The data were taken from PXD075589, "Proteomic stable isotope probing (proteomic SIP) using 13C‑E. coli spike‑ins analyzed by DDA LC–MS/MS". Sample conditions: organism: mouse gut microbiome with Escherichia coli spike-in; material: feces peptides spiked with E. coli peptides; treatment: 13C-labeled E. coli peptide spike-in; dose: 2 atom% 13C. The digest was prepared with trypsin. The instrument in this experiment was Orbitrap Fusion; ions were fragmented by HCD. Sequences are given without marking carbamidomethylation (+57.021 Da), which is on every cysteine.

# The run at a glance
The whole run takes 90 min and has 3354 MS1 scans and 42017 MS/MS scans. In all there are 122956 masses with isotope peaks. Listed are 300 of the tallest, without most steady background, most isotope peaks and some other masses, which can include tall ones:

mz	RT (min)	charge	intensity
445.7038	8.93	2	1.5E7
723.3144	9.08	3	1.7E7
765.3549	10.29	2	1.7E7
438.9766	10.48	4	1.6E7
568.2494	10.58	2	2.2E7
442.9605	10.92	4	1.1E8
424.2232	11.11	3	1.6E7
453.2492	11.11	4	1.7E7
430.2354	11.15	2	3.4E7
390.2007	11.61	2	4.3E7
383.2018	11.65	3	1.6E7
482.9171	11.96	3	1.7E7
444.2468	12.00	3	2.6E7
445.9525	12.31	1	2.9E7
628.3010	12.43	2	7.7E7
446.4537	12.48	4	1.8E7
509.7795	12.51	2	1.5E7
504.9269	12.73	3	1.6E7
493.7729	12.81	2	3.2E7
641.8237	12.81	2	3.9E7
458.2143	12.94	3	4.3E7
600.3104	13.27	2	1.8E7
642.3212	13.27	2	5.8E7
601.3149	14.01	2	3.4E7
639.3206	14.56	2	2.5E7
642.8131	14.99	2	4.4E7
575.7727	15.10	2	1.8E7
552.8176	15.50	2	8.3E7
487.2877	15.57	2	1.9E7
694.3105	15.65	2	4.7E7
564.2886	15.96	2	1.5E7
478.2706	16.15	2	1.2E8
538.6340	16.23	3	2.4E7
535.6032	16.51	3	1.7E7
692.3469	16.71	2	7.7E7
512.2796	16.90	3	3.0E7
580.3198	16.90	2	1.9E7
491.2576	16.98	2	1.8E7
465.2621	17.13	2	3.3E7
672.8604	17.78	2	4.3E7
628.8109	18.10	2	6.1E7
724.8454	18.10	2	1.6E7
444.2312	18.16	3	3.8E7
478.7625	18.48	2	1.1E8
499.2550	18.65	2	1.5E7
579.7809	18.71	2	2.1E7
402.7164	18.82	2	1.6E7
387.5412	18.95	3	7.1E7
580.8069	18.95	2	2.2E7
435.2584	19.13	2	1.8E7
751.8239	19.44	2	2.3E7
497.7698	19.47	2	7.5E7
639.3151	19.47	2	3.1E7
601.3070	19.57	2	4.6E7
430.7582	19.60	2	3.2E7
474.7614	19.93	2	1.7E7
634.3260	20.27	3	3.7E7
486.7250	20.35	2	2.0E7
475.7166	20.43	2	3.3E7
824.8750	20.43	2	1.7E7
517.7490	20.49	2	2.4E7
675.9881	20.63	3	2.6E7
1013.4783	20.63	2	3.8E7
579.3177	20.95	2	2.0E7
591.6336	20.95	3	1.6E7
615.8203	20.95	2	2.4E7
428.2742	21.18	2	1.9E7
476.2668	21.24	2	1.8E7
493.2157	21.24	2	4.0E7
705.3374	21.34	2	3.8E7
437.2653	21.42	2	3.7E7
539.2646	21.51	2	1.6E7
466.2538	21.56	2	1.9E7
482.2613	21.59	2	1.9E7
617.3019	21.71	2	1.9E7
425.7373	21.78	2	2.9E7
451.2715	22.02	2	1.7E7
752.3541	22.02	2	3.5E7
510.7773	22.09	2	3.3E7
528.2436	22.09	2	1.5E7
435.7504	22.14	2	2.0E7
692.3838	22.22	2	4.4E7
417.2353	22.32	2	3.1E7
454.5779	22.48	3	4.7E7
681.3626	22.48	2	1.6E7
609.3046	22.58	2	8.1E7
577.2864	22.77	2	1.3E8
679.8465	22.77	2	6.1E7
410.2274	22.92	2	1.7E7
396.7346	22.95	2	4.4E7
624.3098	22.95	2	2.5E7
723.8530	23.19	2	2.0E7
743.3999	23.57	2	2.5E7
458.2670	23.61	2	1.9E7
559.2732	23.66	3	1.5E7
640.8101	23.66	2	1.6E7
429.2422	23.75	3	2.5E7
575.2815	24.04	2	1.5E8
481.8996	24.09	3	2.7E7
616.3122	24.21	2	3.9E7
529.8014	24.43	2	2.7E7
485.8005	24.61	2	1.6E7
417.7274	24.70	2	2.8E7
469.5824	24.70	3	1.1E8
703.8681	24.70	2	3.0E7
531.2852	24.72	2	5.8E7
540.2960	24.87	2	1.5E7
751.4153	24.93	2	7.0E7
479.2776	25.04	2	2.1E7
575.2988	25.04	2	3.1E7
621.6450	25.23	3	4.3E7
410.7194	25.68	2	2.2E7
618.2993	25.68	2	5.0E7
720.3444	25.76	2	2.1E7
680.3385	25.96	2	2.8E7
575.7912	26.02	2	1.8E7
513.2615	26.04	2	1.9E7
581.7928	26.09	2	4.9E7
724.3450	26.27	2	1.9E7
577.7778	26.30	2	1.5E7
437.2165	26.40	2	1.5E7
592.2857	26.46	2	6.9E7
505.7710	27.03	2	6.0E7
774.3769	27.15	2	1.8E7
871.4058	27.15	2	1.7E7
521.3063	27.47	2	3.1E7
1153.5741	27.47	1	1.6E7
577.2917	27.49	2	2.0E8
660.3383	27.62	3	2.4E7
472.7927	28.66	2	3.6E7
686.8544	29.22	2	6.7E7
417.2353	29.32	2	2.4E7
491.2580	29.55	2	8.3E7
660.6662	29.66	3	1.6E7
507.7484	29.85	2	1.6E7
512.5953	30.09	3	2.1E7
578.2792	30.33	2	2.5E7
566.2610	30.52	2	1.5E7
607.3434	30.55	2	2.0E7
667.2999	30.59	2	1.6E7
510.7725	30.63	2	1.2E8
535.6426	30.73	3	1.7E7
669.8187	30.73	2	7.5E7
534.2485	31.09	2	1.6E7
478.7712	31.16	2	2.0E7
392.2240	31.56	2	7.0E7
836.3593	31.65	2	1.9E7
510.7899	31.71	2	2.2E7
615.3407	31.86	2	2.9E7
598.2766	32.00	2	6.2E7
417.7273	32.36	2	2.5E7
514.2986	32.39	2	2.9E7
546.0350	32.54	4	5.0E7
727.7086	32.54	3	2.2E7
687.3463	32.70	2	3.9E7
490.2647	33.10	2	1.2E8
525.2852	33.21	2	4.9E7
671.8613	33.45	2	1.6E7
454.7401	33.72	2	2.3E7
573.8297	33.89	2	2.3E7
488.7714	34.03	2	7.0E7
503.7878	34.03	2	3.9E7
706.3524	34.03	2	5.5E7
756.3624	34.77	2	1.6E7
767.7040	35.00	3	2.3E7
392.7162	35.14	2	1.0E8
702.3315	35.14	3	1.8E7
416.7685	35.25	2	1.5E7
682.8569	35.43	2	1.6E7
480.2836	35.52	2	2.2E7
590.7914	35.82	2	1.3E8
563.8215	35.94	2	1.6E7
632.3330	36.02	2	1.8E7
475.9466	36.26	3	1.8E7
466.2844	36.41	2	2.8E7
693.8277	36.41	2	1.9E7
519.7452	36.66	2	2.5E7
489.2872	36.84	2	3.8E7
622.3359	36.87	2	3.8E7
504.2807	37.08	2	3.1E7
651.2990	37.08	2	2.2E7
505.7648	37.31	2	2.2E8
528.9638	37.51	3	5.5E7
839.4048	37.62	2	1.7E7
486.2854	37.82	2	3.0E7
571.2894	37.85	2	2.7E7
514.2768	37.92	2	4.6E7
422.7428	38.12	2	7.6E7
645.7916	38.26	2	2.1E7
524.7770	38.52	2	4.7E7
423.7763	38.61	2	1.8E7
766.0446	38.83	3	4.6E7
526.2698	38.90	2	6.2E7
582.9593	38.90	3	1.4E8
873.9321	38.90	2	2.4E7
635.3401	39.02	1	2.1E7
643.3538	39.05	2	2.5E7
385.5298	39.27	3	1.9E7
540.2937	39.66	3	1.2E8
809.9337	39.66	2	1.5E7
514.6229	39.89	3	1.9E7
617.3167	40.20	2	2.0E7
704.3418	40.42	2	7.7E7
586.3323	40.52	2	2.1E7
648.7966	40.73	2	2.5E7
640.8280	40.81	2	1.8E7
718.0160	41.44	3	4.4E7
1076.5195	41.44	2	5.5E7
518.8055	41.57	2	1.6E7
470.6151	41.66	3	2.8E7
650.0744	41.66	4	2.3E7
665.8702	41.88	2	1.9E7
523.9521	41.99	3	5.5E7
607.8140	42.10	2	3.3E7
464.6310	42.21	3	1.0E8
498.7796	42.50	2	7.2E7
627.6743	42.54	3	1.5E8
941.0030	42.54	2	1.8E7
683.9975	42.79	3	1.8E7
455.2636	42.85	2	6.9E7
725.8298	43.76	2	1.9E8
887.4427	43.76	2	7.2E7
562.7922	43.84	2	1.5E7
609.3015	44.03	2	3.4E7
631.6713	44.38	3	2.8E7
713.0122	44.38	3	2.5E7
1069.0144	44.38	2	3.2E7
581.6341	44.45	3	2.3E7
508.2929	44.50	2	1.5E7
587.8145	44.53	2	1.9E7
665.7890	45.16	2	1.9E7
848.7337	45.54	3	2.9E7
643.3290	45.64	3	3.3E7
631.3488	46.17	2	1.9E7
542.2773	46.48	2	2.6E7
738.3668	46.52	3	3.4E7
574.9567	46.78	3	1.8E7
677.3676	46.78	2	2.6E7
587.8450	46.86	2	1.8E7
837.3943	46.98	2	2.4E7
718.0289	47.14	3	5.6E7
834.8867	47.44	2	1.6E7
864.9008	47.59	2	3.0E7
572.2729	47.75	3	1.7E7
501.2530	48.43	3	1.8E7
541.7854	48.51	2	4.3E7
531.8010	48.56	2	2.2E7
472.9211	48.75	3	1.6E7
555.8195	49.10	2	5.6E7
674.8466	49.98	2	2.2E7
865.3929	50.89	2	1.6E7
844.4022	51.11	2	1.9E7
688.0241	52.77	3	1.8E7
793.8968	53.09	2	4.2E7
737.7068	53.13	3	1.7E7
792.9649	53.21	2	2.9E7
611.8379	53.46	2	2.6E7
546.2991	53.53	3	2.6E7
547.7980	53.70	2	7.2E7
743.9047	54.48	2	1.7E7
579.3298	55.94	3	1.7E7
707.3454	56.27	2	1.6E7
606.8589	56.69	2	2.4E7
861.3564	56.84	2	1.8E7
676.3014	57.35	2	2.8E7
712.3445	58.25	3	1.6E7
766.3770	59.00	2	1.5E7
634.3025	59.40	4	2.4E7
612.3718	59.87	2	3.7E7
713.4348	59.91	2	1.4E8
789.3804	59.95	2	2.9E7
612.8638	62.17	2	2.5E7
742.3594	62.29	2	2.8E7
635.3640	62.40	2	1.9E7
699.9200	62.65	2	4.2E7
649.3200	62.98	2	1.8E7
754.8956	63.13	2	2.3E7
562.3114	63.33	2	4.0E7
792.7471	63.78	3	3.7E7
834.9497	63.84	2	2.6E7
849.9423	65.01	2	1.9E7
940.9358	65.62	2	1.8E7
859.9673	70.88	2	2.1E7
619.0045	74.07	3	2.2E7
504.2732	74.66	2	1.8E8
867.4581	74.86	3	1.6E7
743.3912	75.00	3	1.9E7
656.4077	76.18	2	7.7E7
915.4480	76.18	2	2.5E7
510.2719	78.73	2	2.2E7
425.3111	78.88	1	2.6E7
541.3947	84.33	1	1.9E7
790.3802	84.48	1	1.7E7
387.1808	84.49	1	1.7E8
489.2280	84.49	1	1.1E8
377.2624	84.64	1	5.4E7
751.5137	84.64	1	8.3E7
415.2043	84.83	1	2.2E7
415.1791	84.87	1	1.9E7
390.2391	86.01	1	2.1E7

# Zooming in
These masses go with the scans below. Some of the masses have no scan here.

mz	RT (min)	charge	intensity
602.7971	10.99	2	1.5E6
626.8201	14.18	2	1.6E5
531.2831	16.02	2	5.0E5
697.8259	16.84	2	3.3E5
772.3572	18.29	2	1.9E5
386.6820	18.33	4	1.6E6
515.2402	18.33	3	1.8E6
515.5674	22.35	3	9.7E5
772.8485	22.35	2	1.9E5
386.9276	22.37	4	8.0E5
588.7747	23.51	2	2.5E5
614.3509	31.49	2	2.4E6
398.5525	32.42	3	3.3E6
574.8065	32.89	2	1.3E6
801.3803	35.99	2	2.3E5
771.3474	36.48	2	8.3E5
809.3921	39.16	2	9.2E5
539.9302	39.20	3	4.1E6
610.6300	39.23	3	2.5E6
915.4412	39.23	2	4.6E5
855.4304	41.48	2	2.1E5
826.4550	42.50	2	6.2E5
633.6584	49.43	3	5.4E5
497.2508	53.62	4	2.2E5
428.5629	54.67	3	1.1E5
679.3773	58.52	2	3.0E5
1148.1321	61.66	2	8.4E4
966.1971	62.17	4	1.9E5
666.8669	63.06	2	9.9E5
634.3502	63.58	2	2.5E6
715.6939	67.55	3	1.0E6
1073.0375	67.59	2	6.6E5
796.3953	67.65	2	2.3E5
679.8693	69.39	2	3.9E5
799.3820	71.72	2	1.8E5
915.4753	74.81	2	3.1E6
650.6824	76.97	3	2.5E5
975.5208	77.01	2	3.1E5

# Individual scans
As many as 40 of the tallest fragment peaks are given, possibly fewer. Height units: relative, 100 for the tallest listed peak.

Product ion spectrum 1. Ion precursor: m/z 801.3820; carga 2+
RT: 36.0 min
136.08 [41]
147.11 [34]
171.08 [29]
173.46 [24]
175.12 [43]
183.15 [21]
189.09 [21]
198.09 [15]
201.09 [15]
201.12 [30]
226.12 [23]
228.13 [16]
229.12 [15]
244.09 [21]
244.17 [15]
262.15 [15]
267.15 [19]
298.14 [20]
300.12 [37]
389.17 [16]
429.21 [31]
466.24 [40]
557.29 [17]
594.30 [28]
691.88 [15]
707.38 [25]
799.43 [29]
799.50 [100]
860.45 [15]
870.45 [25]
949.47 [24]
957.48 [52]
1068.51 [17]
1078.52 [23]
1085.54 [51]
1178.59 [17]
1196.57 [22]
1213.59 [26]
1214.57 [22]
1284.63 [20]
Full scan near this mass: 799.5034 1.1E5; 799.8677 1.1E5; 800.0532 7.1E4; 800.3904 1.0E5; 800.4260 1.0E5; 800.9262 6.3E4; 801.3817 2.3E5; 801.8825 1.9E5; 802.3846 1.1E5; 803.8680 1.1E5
Annotated peaks:
mz,ion
175.12,y1
262.15,y2
466.24,y4
594.30,y5
707.38,y6
870.45,y7
957.48,y8
1085.54,y9
1213.59,y10
1284.63,y11
189.09,b2
389.17,b4
1068.51,y9-NH3
1196.57,y10-NH3
171.08,b2-H2O
300.12,b3-H2O
201.09,internal-EA
136.08,imm(Y)
Plausible peptides:
1) STEAQQSYLQGFSR | 0.99

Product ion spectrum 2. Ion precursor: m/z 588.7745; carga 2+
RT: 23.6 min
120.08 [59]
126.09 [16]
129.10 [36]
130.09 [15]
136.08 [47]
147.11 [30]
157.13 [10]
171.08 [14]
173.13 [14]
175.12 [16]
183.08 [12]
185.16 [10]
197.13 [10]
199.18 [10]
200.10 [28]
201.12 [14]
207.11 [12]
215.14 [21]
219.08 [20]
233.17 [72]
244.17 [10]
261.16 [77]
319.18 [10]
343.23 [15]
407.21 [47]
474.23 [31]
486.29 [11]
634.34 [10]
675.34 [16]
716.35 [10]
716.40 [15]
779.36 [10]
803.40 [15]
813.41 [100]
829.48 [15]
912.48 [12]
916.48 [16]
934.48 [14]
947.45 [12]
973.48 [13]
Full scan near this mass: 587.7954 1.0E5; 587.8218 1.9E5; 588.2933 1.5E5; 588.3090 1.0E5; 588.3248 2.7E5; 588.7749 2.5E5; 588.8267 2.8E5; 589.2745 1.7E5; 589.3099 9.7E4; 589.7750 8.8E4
Annotated peaks:
mz,ion
147.11,y1
486.29,y4
129.10,y1-H2O
130.09,y1-NH3
207.11,a2
120.08,imm(F)
Plausible peptides:
1) FSDEPDPIEK | 0.50

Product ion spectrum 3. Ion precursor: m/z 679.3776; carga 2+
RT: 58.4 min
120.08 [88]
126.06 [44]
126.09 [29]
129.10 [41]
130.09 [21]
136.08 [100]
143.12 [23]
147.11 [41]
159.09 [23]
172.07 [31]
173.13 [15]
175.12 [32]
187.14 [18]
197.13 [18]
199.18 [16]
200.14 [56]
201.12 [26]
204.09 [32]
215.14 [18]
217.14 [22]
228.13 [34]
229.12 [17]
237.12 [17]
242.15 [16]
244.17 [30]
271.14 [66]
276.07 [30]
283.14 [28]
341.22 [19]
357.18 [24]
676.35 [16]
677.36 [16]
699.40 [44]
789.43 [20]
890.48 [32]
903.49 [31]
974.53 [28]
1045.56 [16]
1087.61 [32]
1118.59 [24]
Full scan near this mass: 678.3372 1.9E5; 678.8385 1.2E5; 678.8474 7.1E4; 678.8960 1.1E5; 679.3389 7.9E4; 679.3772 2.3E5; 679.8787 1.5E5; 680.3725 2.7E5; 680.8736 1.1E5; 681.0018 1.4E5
Annotated peaks:
mz,ion
147.11,y1
699.40,y6
903.49,y8
974.53,y9
1087.61,y10
172.07,b2
271.14,b3
129.10,y1-H2O
130.09,y1-NH3
242.15,internal-LAG
341.22,internal-GVLA
357.18,internal-DQL
120.08,imm(F)
Plausible peptides:
1) NGVLAGFPVDQLK | 0.99

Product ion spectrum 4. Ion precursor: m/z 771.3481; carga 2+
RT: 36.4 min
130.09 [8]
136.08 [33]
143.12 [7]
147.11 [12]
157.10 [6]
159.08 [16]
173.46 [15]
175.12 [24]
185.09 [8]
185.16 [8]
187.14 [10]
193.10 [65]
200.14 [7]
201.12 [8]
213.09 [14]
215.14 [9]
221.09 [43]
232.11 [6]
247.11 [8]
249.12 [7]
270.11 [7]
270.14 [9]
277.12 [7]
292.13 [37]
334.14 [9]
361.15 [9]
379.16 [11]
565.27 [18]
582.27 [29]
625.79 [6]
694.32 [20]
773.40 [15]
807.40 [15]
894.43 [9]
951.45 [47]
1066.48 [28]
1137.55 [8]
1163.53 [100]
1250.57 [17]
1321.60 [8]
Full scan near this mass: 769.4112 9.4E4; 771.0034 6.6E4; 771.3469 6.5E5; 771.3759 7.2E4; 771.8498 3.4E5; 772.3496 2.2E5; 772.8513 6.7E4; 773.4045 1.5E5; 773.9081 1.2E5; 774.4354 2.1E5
Annotated peaks:
mz,ion
175.12,y1
565.27,y4
694.32,y5
807.40,y6
894.43,y7
951.45,y8
1066.48,y9
1163.53,y10
582.27,y10++
1250.57,y11
625.79,y11++
1321.60,y12
221.09,b2
292.13,b3
379.16,b4
361.15,b4-H2O
193.10,a2
157.10,internal-SP-CO
159.08,internal-AS
185.09,internal-SP
201.12,internal-SL
213.09,internal-PD
249.12,internal-EF-CO
270.11,internal-PDG
277.12,internal-EF
136.08,imm(Y)
Plausible peptides:
1) GYASPDGSLEFNER | 0.99

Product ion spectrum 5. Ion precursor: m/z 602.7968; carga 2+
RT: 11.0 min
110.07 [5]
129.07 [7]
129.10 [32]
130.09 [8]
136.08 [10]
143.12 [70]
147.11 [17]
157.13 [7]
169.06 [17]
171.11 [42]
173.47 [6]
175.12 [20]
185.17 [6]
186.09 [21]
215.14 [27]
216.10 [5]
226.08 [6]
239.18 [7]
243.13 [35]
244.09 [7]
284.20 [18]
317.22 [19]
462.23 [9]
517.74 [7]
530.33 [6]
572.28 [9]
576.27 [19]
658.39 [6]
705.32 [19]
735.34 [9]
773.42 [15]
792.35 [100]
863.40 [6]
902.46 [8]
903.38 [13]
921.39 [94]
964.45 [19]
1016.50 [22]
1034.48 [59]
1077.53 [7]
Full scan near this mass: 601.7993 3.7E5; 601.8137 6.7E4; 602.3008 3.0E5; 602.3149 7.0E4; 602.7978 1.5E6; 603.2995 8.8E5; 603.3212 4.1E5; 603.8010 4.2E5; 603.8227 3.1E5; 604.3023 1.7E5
Annotated peaks:
mz,ion
175.12,y1
462.23,y4
576.27,y5
705.32,y6
792.35,y7
921.39,y8
1034.48,y9
517.74,y9++
171.11,b2
284.20,b3
903.38,y8-H2O
143.12,a2
215.14,internal-IE-CO
216.10,internal-EN-CO
226.08,internal-EN-H2O
243.13,internal-IE
244.09,internal-EN
Plausible peptides:
1) AVIESENSAER | 0.95

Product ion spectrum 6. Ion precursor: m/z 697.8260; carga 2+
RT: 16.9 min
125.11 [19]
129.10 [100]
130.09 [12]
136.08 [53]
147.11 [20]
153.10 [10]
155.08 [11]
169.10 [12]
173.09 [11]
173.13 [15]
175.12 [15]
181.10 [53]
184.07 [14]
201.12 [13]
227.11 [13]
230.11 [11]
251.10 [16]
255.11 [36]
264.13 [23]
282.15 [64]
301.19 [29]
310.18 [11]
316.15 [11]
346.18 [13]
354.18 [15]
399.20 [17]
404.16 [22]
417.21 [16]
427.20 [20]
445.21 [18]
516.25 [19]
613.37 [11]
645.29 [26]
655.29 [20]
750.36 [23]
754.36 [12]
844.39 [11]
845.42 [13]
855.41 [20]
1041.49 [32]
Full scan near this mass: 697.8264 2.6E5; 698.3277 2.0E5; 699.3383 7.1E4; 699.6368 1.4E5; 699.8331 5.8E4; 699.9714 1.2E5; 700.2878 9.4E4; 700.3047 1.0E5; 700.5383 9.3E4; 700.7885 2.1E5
Annotated peaks:
mz,ion
147.11,y1
310.18,y2
750.36,y6
645.29,b6
855.41,b8
129.10,y1-H2O
130.09,y1-NH3
136.08,imm(Y)
Plausible peptides:
1) QVSSDQIPDDYK | 0.50

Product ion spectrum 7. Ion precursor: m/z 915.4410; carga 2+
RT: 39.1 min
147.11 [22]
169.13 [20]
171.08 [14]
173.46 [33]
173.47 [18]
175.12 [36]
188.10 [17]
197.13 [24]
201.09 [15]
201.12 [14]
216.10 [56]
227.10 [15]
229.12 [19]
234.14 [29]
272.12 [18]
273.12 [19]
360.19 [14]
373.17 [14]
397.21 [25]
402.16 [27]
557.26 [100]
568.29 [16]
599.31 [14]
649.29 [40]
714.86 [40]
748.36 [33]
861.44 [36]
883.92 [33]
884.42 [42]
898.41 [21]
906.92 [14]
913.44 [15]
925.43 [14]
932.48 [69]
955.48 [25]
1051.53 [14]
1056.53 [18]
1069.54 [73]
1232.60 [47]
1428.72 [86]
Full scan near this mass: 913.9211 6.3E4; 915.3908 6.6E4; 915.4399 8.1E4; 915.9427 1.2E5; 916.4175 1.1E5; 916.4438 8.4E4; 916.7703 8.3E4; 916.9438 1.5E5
Annotated peaks:
mz,ion
175.12,y1
649.29,y4
748.36,y5
861.44,y6
932.48,y7
1069.54,y8
1232.60,y9
1428.72,y11
714.86,y11++
216.10,b2
273.12,b3
402.16,b4
188.10,a2
906.92,prec-NH3++
169.13,internal-PV-CO
197.13,internal-PV
227.10,internal-EP
360.19,internal-PVY
568.29,internal-PVYHA
Plausible peptides:
1) NTGEPVYHAIVWQCR | 0.99

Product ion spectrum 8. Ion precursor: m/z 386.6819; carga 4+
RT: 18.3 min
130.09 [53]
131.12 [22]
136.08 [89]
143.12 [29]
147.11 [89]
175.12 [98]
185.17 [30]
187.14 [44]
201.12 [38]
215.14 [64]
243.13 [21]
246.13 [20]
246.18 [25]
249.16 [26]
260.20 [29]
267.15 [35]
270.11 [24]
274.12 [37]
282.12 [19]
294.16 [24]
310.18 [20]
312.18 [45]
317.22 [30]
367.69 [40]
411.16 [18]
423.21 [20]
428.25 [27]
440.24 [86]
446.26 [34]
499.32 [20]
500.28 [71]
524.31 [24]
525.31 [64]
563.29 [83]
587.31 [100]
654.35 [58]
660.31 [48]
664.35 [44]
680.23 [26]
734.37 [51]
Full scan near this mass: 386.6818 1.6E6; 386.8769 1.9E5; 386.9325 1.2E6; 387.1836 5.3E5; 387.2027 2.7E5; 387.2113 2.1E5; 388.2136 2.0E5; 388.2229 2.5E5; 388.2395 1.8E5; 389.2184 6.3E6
Annotated peaks:
mz,ion
175.12,y1
312.18,y2
440.24,y3
587.31,y4
294.16,y4++
734.37,y5
367.69,y5++
282.12,b3
411.16,b4
423.21,y3-NH3
680.23,b7-NH3
Plausible peptides:
1) GSHENGDIFFQHR | 0.99

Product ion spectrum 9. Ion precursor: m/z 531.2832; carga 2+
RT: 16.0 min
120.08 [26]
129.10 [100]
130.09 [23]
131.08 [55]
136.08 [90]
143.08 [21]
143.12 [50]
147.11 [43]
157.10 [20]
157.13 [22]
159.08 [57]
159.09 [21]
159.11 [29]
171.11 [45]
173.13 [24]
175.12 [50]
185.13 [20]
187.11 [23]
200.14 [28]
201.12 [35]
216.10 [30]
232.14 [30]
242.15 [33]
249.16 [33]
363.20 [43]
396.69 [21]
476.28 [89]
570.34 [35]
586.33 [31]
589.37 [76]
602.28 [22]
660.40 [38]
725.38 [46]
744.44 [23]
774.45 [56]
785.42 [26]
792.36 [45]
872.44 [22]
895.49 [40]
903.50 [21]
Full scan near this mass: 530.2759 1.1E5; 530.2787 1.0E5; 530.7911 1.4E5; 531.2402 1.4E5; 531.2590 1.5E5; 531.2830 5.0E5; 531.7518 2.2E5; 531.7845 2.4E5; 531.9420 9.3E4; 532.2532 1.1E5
Annotated peaks:
mz,ion
175.12,y1
363.20,y3
476.28,y4
589.37,y5
660.40,y6
774.45,y7
903.50,y8
159.08,b2
131.08,a2
Plausible peptides:
1) ASENAILTSR | 0.99

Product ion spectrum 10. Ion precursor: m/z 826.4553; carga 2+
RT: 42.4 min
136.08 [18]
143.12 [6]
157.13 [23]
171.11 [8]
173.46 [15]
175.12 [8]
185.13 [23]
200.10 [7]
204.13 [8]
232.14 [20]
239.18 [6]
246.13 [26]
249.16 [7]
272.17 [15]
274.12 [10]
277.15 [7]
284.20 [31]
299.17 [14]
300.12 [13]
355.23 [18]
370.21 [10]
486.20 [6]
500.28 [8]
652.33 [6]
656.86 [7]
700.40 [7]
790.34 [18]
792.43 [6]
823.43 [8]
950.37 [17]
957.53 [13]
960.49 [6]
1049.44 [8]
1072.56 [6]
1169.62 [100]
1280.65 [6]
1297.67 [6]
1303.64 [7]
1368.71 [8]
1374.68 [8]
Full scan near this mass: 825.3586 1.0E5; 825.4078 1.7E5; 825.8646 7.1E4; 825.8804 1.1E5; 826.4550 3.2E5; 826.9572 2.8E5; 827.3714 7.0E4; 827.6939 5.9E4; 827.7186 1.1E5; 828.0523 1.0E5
Annotated peaks:
mz,ion
272.17,y2
500.28,y4
700.40,y6
957.53,y9
1072.56,y10
1169.62,y11
1297.67,y12
1368.71,y13
185.13,b2
284.20,b3
355.23,b4
1280.65,y12-NH3
157.13,a2
143.12,internal-VA-CO
171.11,internal-VA
200.10,internal-AQ
299.17,internal-VAQ
Plausible peptides:
1) AIVAQPDGTVTVIDRP | 0.99

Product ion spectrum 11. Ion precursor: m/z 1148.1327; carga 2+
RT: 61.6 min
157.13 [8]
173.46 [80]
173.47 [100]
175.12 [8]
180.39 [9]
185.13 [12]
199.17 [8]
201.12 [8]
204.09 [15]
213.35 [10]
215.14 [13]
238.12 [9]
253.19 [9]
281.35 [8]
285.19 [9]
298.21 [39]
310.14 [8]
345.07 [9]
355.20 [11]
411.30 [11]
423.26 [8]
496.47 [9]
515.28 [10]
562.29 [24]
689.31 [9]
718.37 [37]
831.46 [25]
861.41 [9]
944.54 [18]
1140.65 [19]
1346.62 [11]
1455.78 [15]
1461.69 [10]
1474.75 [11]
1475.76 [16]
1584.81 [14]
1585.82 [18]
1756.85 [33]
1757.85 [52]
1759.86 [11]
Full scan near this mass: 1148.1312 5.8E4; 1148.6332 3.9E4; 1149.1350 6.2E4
Annotated peaks:
mz,ion
562.29,y6
718.37,y8
831.46,y9
944.54,y10
1140.65,y12
1455.78,y15
1584.81,y16
185.13,b2
298.21,b3
411.30,b4
201.12,y2-NH3
157.13,a2
1585.82,y16 M+1
Plausible peptides:
1) AILLTAQENNSPVILGVSEGAAK | 0.90

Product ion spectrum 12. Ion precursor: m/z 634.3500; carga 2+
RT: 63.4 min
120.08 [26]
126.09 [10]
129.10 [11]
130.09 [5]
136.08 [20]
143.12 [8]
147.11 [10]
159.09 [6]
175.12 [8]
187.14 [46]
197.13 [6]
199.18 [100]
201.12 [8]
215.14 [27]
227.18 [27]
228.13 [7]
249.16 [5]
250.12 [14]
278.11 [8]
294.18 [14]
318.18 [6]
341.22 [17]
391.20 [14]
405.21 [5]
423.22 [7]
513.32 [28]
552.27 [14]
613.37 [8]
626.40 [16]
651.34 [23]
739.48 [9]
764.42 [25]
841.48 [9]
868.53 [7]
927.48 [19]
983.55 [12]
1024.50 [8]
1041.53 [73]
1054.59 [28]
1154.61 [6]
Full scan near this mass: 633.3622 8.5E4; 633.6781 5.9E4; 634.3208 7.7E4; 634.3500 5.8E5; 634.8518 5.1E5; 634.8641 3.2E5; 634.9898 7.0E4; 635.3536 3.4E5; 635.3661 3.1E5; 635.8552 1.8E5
Annotated peaks:
mz,ion
147.11,y1
294.18,y2
423.22,y3
552.27,y4
651.34,y5
764.42,y6
927.48,y7
1041.53,y8
1154.61,y9
227.18,b2
341.22,b3
129.10,y1-H2O
130.09,y1-NH3
405.21,y3-H2O
1024.50,y8-NH3
199.18,a2
228.13,internal-IN
250.12,internal-NY-CO
278.11,internal-NY
391.20,internal-INY
120.08,imm(F)
136.08,imm(Y)
Plausible peptides:
1) LINYLVEEFK | 0.99

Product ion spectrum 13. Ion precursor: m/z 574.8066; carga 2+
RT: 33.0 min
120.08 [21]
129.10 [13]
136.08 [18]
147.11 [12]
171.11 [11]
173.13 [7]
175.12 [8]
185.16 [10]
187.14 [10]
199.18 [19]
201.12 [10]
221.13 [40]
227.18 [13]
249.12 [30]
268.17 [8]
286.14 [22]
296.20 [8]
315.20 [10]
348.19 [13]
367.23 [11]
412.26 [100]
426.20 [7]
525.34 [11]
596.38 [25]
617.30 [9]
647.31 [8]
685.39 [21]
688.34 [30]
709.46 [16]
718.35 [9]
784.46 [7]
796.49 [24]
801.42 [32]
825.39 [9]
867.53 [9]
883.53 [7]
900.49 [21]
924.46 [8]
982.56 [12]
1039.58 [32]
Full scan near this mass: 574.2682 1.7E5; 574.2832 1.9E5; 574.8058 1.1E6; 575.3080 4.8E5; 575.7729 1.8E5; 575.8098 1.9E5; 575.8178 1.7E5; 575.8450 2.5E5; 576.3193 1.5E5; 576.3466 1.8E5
Annotated peaks:
mz,ion
175.12,y1
617.30,y6
688.34,y7
801.42,y8
900.49,y9
249.12,b2
348.19,b3
221.13,a2
120.08,imm(F)
Plausible peptides:
1) TFVIADNVGGR | 0.90

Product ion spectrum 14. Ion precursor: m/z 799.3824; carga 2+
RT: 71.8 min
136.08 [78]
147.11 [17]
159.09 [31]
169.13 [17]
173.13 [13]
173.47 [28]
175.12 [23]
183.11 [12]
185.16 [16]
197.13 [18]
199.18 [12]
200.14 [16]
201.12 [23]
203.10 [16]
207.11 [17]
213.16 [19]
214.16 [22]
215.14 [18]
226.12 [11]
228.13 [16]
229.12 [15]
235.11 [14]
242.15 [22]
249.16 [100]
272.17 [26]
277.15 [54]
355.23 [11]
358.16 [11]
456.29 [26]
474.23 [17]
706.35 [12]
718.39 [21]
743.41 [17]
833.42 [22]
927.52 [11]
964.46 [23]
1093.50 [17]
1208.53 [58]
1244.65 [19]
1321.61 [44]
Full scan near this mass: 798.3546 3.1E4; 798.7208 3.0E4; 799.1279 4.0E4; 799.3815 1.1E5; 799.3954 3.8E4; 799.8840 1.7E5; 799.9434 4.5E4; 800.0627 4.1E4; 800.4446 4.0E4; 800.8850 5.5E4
Annotated peaks:
mz,ion
175.12,y1
272.17,y2
456.29,y4
718.39,y6
833.42,y7
964.46,y8
1093.50,y9
1208.53,y10
1321.61,y11
277.15,b2
249.16,a2
201.12,internal-ID-CO
229.12,internal-ID
358.16,internal-IDE
136.08,imm(Y)
Plausible peptides:
1) IYIDEMDFDLAPR | 0.99

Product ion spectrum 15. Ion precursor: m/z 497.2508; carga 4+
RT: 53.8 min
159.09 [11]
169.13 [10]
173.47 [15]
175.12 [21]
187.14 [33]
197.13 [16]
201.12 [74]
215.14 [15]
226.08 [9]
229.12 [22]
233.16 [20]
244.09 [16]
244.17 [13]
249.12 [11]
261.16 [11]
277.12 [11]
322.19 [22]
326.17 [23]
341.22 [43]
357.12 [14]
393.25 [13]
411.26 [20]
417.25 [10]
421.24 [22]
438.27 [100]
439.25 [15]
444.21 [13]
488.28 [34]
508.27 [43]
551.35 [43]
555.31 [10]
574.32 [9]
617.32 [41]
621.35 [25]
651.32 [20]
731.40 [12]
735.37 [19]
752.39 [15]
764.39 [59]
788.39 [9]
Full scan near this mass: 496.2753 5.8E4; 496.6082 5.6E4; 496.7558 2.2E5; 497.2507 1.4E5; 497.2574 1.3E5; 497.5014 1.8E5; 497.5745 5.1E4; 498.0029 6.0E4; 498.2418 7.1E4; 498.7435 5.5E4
Annotated peaks:
mz,ion
788.39,y6
651.32,y11++
444.21,b4
764.39,b7-H2O
Plausible peptides:
1) AKEDLQPSDTLEDLFHK | 0.60

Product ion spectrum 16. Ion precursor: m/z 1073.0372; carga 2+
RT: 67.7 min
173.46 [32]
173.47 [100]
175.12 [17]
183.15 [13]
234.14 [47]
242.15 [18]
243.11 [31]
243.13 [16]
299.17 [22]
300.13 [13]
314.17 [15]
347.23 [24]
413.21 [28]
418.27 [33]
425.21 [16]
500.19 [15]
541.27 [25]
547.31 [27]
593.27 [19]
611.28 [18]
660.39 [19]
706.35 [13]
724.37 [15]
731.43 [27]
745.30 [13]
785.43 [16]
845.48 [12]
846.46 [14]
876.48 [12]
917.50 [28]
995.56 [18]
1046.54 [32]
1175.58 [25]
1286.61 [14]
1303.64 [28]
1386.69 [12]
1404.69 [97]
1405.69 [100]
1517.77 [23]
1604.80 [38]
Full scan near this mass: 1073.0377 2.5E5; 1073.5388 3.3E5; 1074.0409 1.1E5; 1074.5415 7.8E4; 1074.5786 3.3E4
Annotated peaks:
mz,ion
234.14,y2
347.23,y3
418.27,y4
547.31,y5
660.39,y6
731.43,y7
846.46,y8
917.50,y9
1046.54,y10
1175.58,y11
1303.64,y12
1404.69,y13
1517.77,y14
1604.80,y15
299.17,b3
413.21,b4
541.27,b5
1286.61,y12-NH3
1386.69,y13-H2O
611.28,b6-NH3
724.37,b7-NH3
243.11,internal-QN
243.13,internal-LE
300.13,internal-GQN
314.17,internal-ALE
1405.69,y13 M+1
Plausible peptides:
1) LGQNQSITQEEADALEAISK | 0.99

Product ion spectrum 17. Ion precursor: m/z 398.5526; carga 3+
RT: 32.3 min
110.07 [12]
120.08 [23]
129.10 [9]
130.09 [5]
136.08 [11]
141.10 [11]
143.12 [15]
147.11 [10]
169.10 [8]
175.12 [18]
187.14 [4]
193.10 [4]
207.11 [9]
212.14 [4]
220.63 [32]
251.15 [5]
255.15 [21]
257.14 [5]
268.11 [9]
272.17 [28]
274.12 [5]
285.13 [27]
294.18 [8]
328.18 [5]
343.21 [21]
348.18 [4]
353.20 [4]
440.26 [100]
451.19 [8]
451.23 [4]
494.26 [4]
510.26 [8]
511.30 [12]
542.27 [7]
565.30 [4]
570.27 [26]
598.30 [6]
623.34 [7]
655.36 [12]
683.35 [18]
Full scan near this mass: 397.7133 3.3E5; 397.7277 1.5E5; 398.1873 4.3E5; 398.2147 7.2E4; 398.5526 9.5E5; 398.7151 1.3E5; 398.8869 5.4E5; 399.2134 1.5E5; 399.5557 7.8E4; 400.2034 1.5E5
Annotated peaks:
mz,ion
175.12,y1
272.17,y2
343.21,y3
440.26,y4
220.63,y4++
511.30,y5
285.13,b2
570.27,b5
683.35,b6
255.15,y2-NH3
257.14,a2
542.27,a5
655.36,a6
141.10,internal-AP-CO
169.10,internal-AP
251.15,internal-HL
110.07,imm(H)
120.08,imm(F)
Plausible peptides:
1) FHLDGIAPAPR | 0.99

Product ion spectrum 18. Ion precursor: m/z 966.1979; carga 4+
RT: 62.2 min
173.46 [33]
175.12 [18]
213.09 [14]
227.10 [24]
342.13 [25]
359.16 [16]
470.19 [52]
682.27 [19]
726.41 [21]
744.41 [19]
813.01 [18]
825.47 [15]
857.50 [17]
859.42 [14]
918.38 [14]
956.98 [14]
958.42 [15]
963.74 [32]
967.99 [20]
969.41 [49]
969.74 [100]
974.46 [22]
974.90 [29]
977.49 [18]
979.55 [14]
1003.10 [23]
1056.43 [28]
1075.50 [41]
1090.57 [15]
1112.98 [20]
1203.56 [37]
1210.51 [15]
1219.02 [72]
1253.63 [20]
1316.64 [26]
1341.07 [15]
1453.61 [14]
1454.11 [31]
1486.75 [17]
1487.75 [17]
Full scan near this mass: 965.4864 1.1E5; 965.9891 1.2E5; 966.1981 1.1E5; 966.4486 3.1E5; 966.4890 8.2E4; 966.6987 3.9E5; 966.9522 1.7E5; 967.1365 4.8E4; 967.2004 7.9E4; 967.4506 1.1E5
Annotated peaks:
mz,ion
974.90,y18++
1056.43,y19++
1112.98,y20++
1219.02,y22++
813.01,y22+++
1453.61,y26++
969.41,y26+++
744.41,b7
857.50,b8
1210.51,y22-NH3++
726.41,b7-H2O
342.13,internal-PED
470.19,internal-PEDQ
682.27,internal-PEDQPD
969.74,y26+++ M+1
1454.11,y26++ M+1
Plausible peptides:
1) LSTLESILVPEDQPDLYNANCGGAEEGGHQGYYHK | 0.60

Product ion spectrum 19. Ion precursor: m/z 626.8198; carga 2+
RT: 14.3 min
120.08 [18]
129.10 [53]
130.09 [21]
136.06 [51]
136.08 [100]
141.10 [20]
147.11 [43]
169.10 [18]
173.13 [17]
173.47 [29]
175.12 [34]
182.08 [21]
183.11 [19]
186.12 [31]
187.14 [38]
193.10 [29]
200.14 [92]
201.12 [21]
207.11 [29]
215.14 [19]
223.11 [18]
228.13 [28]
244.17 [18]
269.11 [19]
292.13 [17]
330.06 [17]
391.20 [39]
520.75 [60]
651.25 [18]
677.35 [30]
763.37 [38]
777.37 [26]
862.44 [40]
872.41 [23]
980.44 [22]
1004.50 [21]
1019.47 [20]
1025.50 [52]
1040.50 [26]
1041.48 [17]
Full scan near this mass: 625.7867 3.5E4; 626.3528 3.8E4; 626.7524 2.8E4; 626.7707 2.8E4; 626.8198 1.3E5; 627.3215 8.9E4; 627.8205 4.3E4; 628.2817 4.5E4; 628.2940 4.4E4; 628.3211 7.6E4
Annotated peaks:
mz,ion
147.11,y1
763.37,y7
862.44,y8
1025.50,y9
228.13,b2
391.20,b3
129.10,y1-H2O
130.09,y1-NH3
201.12,y2-NH3
200.14,a2
136.08,imm(Y)
Plausible peptides:
1) NLYVTSGHYAK | 0.99

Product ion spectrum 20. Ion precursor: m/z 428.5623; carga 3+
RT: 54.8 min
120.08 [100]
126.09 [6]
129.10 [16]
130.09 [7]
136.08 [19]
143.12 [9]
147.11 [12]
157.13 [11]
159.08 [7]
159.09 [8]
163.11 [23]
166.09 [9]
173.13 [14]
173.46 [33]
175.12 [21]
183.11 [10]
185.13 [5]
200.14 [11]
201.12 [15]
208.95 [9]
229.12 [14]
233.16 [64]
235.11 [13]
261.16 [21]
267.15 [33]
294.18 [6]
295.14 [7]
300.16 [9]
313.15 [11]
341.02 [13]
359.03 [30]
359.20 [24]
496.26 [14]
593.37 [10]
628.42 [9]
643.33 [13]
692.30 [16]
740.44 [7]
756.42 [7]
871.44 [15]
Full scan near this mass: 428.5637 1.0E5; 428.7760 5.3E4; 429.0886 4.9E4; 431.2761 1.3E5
Annotated peaks:
mz,ion
175.12,y1
359.20,y3
496.26,y4
643.33,y5
756.42,y6
871.44,y7
229.12,b2
300.16,b3
201.12,a2
120.08,imm(F)
Plausible peptides:
1) LDALDLFHPSR | 0.99

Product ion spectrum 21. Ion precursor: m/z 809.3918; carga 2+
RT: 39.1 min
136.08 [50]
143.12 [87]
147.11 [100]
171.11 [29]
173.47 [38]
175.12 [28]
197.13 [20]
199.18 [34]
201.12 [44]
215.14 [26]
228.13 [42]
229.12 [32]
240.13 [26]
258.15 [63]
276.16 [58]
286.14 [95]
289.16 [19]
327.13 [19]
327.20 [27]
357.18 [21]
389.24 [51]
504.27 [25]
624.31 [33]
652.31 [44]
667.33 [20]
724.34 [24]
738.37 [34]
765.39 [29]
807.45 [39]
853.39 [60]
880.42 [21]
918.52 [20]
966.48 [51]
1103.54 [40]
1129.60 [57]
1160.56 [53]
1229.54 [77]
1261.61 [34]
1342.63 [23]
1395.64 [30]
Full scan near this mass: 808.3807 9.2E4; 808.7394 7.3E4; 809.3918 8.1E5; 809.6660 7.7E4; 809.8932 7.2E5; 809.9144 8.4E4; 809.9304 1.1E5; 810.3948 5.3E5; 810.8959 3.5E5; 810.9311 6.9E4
Annotated peaks:
mz,ion
147.11,y1
276.16,y2
389.24,y3
504.27,y4
738.37,y6
853.39,y7
966.48,y8
1103.54,y9
1160.56,y10
1261.61,y11
724.34,y13++
171.11,b2
286.14,b3
357.18,b4
652.31,b7
765.39,b8
880.42,b9
1229.54,b12
1342.63,b13
143.12,a2
258.15,a3
624.31,a7
201.12,internal-ID-CO
229.12,internal-ID
136.08,imm(Y)
Plausible peptides:
1) GIDATGHIDYADLEK | 0.99

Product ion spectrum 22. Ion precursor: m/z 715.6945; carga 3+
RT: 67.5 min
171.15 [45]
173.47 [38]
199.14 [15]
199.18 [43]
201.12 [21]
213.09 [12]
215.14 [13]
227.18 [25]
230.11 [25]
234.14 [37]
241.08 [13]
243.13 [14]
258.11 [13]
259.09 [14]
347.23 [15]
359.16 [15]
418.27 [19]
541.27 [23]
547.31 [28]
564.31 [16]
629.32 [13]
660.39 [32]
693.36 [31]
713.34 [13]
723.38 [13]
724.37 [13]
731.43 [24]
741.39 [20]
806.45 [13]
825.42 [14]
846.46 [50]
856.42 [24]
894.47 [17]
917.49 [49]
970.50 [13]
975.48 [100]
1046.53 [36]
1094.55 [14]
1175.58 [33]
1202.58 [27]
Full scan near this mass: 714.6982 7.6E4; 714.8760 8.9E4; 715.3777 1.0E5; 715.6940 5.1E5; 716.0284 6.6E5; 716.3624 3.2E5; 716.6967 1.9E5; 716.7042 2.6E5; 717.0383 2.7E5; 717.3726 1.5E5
Same neutral mass as scan 16, at another charge and at about the same time. Shared peaks include that scan's y4, y5, y6, y7, y8, y9, y10 and y11.
Annotated peaks:
mz,ion
234.14,y2
347.23,y3
418.27,y4
547.31,y5
660.39,y6
731.43,y7
846.46,y8
917.49,y9
1046.53,y10
1175.58,y11
541.27,b5
741.39,b7
970.50,b9
201.12,y4-NH3++
723.38,b7-H2O
724.37,b7-NH3
215.14,internal-IT
230.11,internal-TQ
241.08,internal-EE-H2O
243.13,internal-LE
258.11,internal-QE
259.09,internal-EE
359.16,internal-TQE
Plausible peptides:
1) LGQNQSITQEEADALEAISK | 0.99

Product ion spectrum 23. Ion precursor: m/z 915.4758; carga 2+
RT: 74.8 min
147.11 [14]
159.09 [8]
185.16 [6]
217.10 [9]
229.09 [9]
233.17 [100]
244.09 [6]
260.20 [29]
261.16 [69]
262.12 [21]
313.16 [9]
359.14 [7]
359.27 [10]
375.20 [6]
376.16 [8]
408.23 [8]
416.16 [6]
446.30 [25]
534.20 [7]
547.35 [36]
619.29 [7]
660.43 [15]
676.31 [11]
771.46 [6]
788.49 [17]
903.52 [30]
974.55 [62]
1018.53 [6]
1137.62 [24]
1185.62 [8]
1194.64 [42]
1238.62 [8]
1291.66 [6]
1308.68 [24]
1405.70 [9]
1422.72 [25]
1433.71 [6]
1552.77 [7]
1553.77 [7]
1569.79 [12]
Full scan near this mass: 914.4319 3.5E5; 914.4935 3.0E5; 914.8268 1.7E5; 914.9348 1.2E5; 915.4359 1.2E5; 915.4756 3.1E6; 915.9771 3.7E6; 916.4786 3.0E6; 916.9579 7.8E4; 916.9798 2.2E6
Annotated peaks:
mz,ion
147.11,y1
260.20,y2
359.27,y3
446.30,y4
547.35,y5
660.43,y6
788.49,y7
903.52,y8
974.55,y9
1137.62,y10
1194.64,y11
1308.68,y12
1422.72,y13
1569.79,y14
261.16,b2
408.23,b3
771.46,y7-NH3
1291.66,y12-NH3
1405.70,y13-NH3
619.29,b5-NH3
676.31,b6-NH3
233.17,a2
229.09,internal-NN
244.09,internal-DQ
262.12,internal-FN
375.20,internal-LFN
376.16,internal-FNN
Plausible peptides:
1) FLFNNGYADQITSVLK | 0.99

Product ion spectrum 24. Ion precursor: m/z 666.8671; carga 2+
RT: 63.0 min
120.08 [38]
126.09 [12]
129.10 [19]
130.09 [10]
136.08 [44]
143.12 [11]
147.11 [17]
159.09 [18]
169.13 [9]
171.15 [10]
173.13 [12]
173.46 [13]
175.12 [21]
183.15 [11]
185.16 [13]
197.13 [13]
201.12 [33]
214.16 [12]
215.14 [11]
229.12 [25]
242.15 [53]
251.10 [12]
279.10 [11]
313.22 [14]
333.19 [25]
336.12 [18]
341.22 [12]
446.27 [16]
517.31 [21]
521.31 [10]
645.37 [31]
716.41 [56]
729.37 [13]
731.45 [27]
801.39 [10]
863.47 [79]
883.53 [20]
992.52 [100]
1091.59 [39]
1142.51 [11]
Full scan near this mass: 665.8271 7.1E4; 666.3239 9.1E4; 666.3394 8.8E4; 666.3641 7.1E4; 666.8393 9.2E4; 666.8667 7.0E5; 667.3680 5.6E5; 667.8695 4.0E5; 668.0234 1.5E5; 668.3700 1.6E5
Annotated peaks:
mz,ion
175.12,y1
333.19,y3
446.27,y4
517.31,y5
645.37,y6
716.41,y7
863.47,y8
992.52,y9
1091.59,y10
242.15,b3
341.22,b4
214.16,a3
313.22,a4
173.13,internal-LS-CO
201.12,internal-LS
229.12,internal-VE
120.08,imm(F)
Plausible peptides:
1) AGIVEFAQALSAR | 0.99

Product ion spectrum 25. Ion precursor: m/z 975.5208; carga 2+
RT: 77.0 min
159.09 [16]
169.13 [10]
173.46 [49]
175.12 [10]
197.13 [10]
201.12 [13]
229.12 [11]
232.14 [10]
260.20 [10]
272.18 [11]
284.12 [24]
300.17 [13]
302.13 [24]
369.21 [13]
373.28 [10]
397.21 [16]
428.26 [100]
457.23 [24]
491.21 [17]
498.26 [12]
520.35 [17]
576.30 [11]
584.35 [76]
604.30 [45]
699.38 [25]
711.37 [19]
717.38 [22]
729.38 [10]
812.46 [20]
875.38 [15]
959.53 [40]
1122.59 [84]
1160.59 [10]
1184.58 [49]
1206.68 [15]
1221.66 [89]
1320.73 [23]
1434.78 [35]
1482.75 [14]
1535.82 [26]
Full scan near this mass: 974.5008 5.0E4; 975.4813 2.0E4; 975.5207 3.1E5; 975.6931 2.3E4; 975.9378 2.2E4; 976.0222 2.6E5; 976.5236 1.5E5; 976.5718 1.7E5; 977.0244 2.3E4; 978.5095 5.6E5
Annotated peaks:
mz,ion
175.12,y1
232.14,y2
428.26,y4
584.35,y6
699.38,y7
812.46,y8
959.53,y9
1122.59,y10
1221.66,y11
1320.73,y12
1434.78,y13
1535.82,y14
302.13,b3
729.38,b7
284.12,b3-H2O
397.21,b4-H2O
498.26,b5-H2O
711.37,b7-H2O
169.13,internal-VP-CO
197.13,internal-VP
201.12,internal-LD-CO
229.12,internal-LD
Plausible peptides:
1) EATLTNVVYFLDGVPVGR | 0.99

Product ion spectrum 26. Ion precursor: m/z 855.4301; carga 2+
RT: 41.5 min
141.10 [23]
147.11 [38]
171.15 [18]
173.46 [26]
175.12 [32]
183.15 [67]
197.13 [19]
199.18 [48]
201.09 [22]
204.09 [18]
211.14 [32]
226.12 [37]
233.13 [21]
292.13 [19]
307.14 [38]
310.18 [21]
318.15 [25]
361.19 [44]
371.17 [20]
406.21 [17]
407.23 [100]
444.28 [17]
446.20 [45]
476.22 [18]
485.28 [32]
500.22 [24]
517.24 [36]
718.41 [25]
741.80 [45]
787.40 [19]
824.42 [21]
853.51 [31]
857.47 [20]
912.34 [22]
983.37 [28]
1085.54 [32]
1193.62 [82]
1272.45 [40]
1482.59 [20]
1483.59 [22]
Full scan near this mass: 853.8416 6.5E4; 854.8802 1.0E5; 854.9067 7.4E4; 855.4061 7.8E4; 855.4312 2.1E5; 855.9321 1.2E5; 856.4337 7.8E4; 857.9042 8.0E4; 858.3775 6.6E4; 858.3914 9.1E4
Annotated peaks:
mz,ion
147.11,y1
310.18,y2
407.23,y3
718.41,y6
1193.62,y10
226.12,b3
517.24,b5
371.17,b4-H2O
500.22,b5-NH3
141.10,a2
318.15,internal-PGY
446.20,internal-PGYQ
476.22,internal-PTYN
Plausible peptides:
1) APGYQPTYNPTLPYK | 0.90

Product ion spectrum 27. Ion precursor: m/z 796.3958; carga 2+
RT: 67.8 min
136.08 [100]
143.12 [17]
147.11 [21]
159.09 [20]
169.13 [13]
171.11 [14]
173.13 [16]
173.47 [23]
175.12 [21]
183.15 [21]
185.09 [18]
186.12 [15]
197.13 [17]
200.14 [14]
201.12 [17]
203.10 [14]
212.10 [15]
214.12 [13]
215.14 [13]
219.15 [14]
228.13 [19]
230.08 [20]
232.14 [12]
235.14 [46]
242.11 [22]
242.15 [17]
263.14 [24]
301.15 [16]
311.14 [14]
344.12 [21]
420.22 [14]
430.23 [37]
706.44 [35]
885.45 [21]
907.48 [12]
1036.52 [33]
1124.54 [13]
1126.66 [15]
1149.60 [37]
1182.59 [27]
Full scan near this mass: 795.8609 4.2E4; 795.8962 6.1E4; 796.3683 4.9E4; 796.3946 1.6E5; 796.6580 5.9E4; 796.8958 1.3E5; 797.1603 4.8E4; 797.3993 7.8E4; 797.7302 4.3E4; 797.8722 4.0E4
Annotated peaks:
mz,ion
175.12,y1
232.14,y2
907.48,y7
1036.52,y8
1149.60,y9
230.08,b2
344.12,b4
214.12,internal-GGV
159.09,imm(W)
Plausible peptides:
1) NDGGVIEQTFLWGR | 0.99

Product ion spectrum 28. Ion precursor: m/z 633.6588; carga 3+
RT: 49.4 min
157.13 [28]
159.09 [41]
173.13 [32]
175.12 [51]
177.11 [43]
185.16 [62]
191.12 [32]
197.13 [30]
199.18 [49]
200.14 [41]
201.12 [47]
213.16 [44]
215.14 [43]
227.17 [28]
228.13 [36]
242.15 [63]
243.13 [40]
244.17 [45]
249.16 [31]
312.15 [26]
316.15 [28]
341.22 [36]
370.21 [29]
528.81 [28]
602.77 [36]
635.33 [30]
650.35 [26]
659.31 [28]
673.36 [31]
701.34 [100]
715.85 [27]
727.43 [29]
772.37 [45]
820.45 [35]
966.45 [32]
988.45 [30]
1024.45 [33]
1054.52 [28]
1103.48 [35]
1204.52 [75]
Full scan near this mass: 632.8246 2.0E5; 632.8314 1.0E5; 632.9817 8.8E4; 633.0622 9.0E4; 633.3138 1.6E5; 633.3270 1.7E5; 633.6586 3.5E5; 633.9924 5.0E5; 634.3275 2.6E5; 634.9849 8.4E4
Annotated peaks:
mz,ion
175.12,y1
701.34,y5
772.37,y6
988.45,y8
1103.48,y9
1204.52,y10
602.77,y10++
659.31,y11++
715.85,y12++
242.15,b3
370.21,b4
341.22,internal-LQV
Plausible peptides:
1) AGLQVLITDSEAPYHER | 0.99

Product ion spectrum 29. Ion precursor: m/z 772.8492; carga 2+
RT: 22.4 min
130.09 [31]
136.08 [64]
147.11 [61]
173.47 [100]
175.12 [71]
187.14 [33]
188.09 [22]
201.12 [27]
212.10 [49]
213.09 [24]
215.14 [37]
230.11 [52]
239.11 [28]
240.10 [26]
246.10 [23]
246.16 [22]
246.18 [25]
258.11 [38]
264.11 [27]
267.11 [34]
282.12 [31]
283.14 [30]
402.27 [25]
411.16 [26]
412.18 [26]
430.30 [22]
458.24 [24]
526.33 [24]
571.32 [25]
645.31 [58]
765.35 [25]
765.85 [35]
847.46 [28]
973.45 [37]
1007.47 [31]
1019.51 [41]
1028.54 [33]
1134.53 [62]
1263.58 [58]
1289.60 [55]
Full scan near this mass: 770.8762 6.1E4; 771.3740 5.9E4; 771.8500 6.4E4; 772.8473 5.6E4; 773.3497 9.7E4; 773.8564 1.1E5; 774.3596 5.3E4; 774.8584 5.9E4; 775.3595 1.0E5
Relative to scan 8, this peptide measures about 0.99 Da heavier. Shared peaks include that scan's b3, b4 and y1.
Annotated peaks:
mz,ion
175.12,y1
847.46,y6
1019.51,y8
1134.53,y9
1263.58,y10
282.12,b3
411.16,b4
264.11,b3-H2O
Plausible peptides:
1) GSHEN(deam)GDIFFQHR | 0.85

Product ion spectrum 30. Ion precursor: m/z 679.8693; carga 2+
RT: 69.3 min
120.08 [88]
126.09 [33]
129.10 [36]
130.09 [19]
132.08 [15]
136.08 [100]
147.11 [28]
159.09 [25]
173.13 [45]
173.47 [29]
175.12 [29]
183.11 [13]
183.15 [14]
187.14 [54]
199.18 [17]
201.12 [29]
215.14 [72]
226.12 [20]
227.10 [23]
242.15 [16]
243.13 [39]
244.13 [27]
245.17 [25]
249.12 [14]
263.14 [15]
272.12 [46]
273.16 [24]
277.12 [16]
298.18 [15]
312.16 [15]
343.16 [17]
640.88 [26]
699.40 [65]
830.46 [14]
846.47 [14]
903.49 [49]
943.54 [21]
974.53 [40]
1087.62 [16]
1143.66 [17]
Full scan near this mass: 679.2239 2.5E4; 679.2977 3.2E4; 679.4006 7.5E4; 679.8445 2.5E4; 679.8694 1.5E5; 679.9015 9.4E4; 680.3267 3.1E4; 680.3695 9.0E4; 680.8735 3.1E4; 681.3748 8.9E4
Against scan 3, this peptide measures about 0.98 Da heavier. The peaks in common include that scan's y1, y6, y8, y9 and y10. Shifted by that mass: scan 3's b3 to 272.12.
Annotated peaks:
mz,ion
147.11,y1
699.40,y6
846.47,y7
903.49,y8
974.53,y9
1087.62,y10
272.12,b3
129.10,y1-H2O
130.09,y1-NH3
244.13,a3
242.15,internal-LAG
312.16,internal-PVD
343.16,internal-VDQ
120.08,imm(F)
Plausible peptides:
1) N(deam)GVLAGFPVDQLK | 0.95

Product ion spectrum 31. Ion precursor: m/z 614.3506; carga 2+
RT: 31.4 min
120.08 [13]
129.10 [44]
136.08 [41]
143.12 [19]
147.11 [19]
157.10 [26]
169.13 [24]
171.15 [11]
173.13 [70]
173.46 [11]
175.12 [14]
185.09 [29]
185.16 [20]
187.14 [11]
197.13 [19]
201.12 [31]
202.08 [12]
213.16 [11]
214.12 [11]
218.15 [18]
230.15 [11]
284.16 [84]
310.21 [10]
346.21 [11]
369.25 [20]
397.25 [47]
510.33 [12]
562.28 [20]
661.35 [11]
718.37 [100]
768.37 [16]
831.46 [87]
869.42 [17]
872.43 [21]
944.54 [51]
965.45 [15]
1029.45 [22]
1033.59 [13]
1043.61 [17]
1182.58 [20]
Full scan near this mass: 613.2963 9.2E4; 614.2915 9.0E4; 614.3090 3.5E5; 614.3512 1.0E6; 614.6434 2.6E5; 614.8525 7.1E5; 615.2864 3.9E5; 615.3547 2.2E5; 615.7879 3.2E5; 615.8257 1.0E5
Compared with scan 11, this peptide measures about 1067.56 Da lighter. Recurring here: scan 11's y6, y8, y9 and y10.
Annotated peaks:
mz,ion
147.11,y1
218.15,y2
346.21,y4
562.28,y6
661.35,y7
718.37,y8
831.46,y9
944.54,y10
1043.61,y11
185.09,b2
284.16,b3
397.25,b4
510.33,b5
129.10,y1-H2O
201.12,y2-NH3
157.10,a2
369.25,a4
169.13,internal-PV-CO
185.16,internal-VI-CO
197.13,internal-PV
213.16,internal-VI
310.21,internal-PVI
Plausible peptides:
1) SPVILGVSEGAAK | 0.99

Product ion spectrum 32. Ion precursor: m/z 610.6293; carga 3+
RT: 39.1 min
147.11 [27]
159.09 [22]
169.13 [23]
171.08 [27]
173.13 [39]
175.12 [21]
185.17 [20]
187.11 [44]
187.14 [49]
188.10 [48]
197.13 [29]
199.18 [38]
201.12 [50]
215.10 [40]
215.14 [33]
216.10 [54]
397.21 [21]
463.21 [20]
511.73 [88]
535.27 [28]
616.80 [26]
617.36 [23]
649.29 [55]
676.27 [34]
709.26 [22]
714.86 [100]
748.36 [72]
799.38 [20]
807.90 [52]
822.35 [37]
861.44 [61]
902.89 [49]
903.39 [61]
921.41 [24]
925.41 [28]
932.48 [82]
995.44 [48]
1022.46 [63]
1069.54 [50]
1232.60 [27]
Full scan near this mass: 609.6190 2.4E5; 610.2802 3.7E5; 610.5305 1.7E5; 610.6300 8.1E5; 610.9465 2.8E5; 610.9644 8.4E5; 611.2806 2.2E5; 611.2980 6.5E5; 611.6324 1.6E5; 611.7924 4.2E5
The same neutral mass as scan 7, in a different charge state and at about the same time. Recurring here: that scan's y1, y4, y5, y6, y7, y8, y9 and y11++.
Annotated peaks:
mz,ion
175.12,y1
463.21,y3
649.29,y4
748.36,y5
861.44,y6
932.48,y7
1069.54,y8
535.27,y8++
1232.60,y9
616.80,y9++
714.86,y11++
807.90,y13++
216.10,b2
799.38,y13-NH3++
188.10,a2
169.13,internal-PV-CO
197.13,internal-PV
159.09,imm(W)
Plausible peptides:
1) NTGEPVYHAIVWQCR | 0.99

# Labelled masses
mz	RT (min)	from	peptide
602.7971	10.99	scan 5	AVIESENSAER
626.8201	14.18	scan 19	NLYVTSGHYAK
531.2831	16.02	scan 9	ASENAILTSR
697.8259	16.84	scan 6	QVSSDQIPDDYK (only a guess)
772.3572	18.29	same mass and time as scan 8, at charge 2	GSHENGDIFFQHR
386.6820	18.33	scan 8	GSHENGDIFFQHR
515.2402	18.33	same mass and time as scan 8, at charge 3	GSHENGDIFFQHR
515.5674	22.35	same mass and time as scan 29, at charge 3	GSHEN(deam)GDIFFQHR
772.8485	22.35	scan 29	GSHEN(deam)GDIFFQHR
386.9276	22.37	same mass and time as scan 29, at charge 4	GSHEN(deam)GDIFFQHR
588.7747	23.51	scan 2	FSDEPDPIEK (uncertain)
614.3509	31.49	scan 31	SPVILGVSEGAAK
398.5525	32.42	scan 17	FHLDGIAPAPR
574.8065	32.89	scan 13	TFVIADNVGGR
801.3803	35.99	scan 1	STEAQQSYLQGFSR
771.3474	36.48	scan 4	GYASPDGSLEFNER
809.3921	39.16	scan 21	GIDATGHIDYADLEK
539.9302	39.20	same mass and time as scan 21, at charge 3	GIDATGHIDYADLEK
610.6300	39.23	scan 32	NTGEPVYHAIVWQCR
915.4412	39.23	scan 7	NTGEPVYHAIVWQCR
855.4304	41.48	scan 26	APGYQPTYNPTLPYK
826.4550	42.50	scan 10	AIVAQPDGTVTVIDRP
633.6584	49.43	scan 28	AGLQVLITDSEAPYHER
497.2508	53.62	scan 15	AKEDLQPSDTLEDLFHK (uncertain)
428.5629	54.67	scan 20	LDALDLFHPSR
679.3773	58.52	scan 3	NGVLAGFPVDQLK
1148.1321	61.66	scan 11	AILLTAQENNSPVILGVSEGAAK
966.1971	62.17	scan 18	LSTLESILVPEDQPDLYNANCGGAEEGGHQGYYHK (uncertain)
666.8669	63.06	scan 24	AGIVEFAQALSAR
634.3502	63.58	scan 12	LINYLVEEFK
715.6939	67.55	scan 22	LGQNQSITQEEADALEAISK
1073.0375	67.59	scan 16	LGQNQSITQEEADALEAISK
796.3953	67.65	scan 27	NDGGVIEQTFLWGR
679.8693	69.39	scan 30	N(deam)GVLAGFPVDQLK
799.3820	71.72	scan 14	IYIDEMDFDLAPR
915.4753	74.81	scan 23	FLFNNGYADQITSVLK
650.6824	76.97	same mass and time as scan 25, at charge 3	EATLTNVVYFLDGVPVGR
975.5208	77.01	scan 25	EATLTNVVYFLDGVPVGR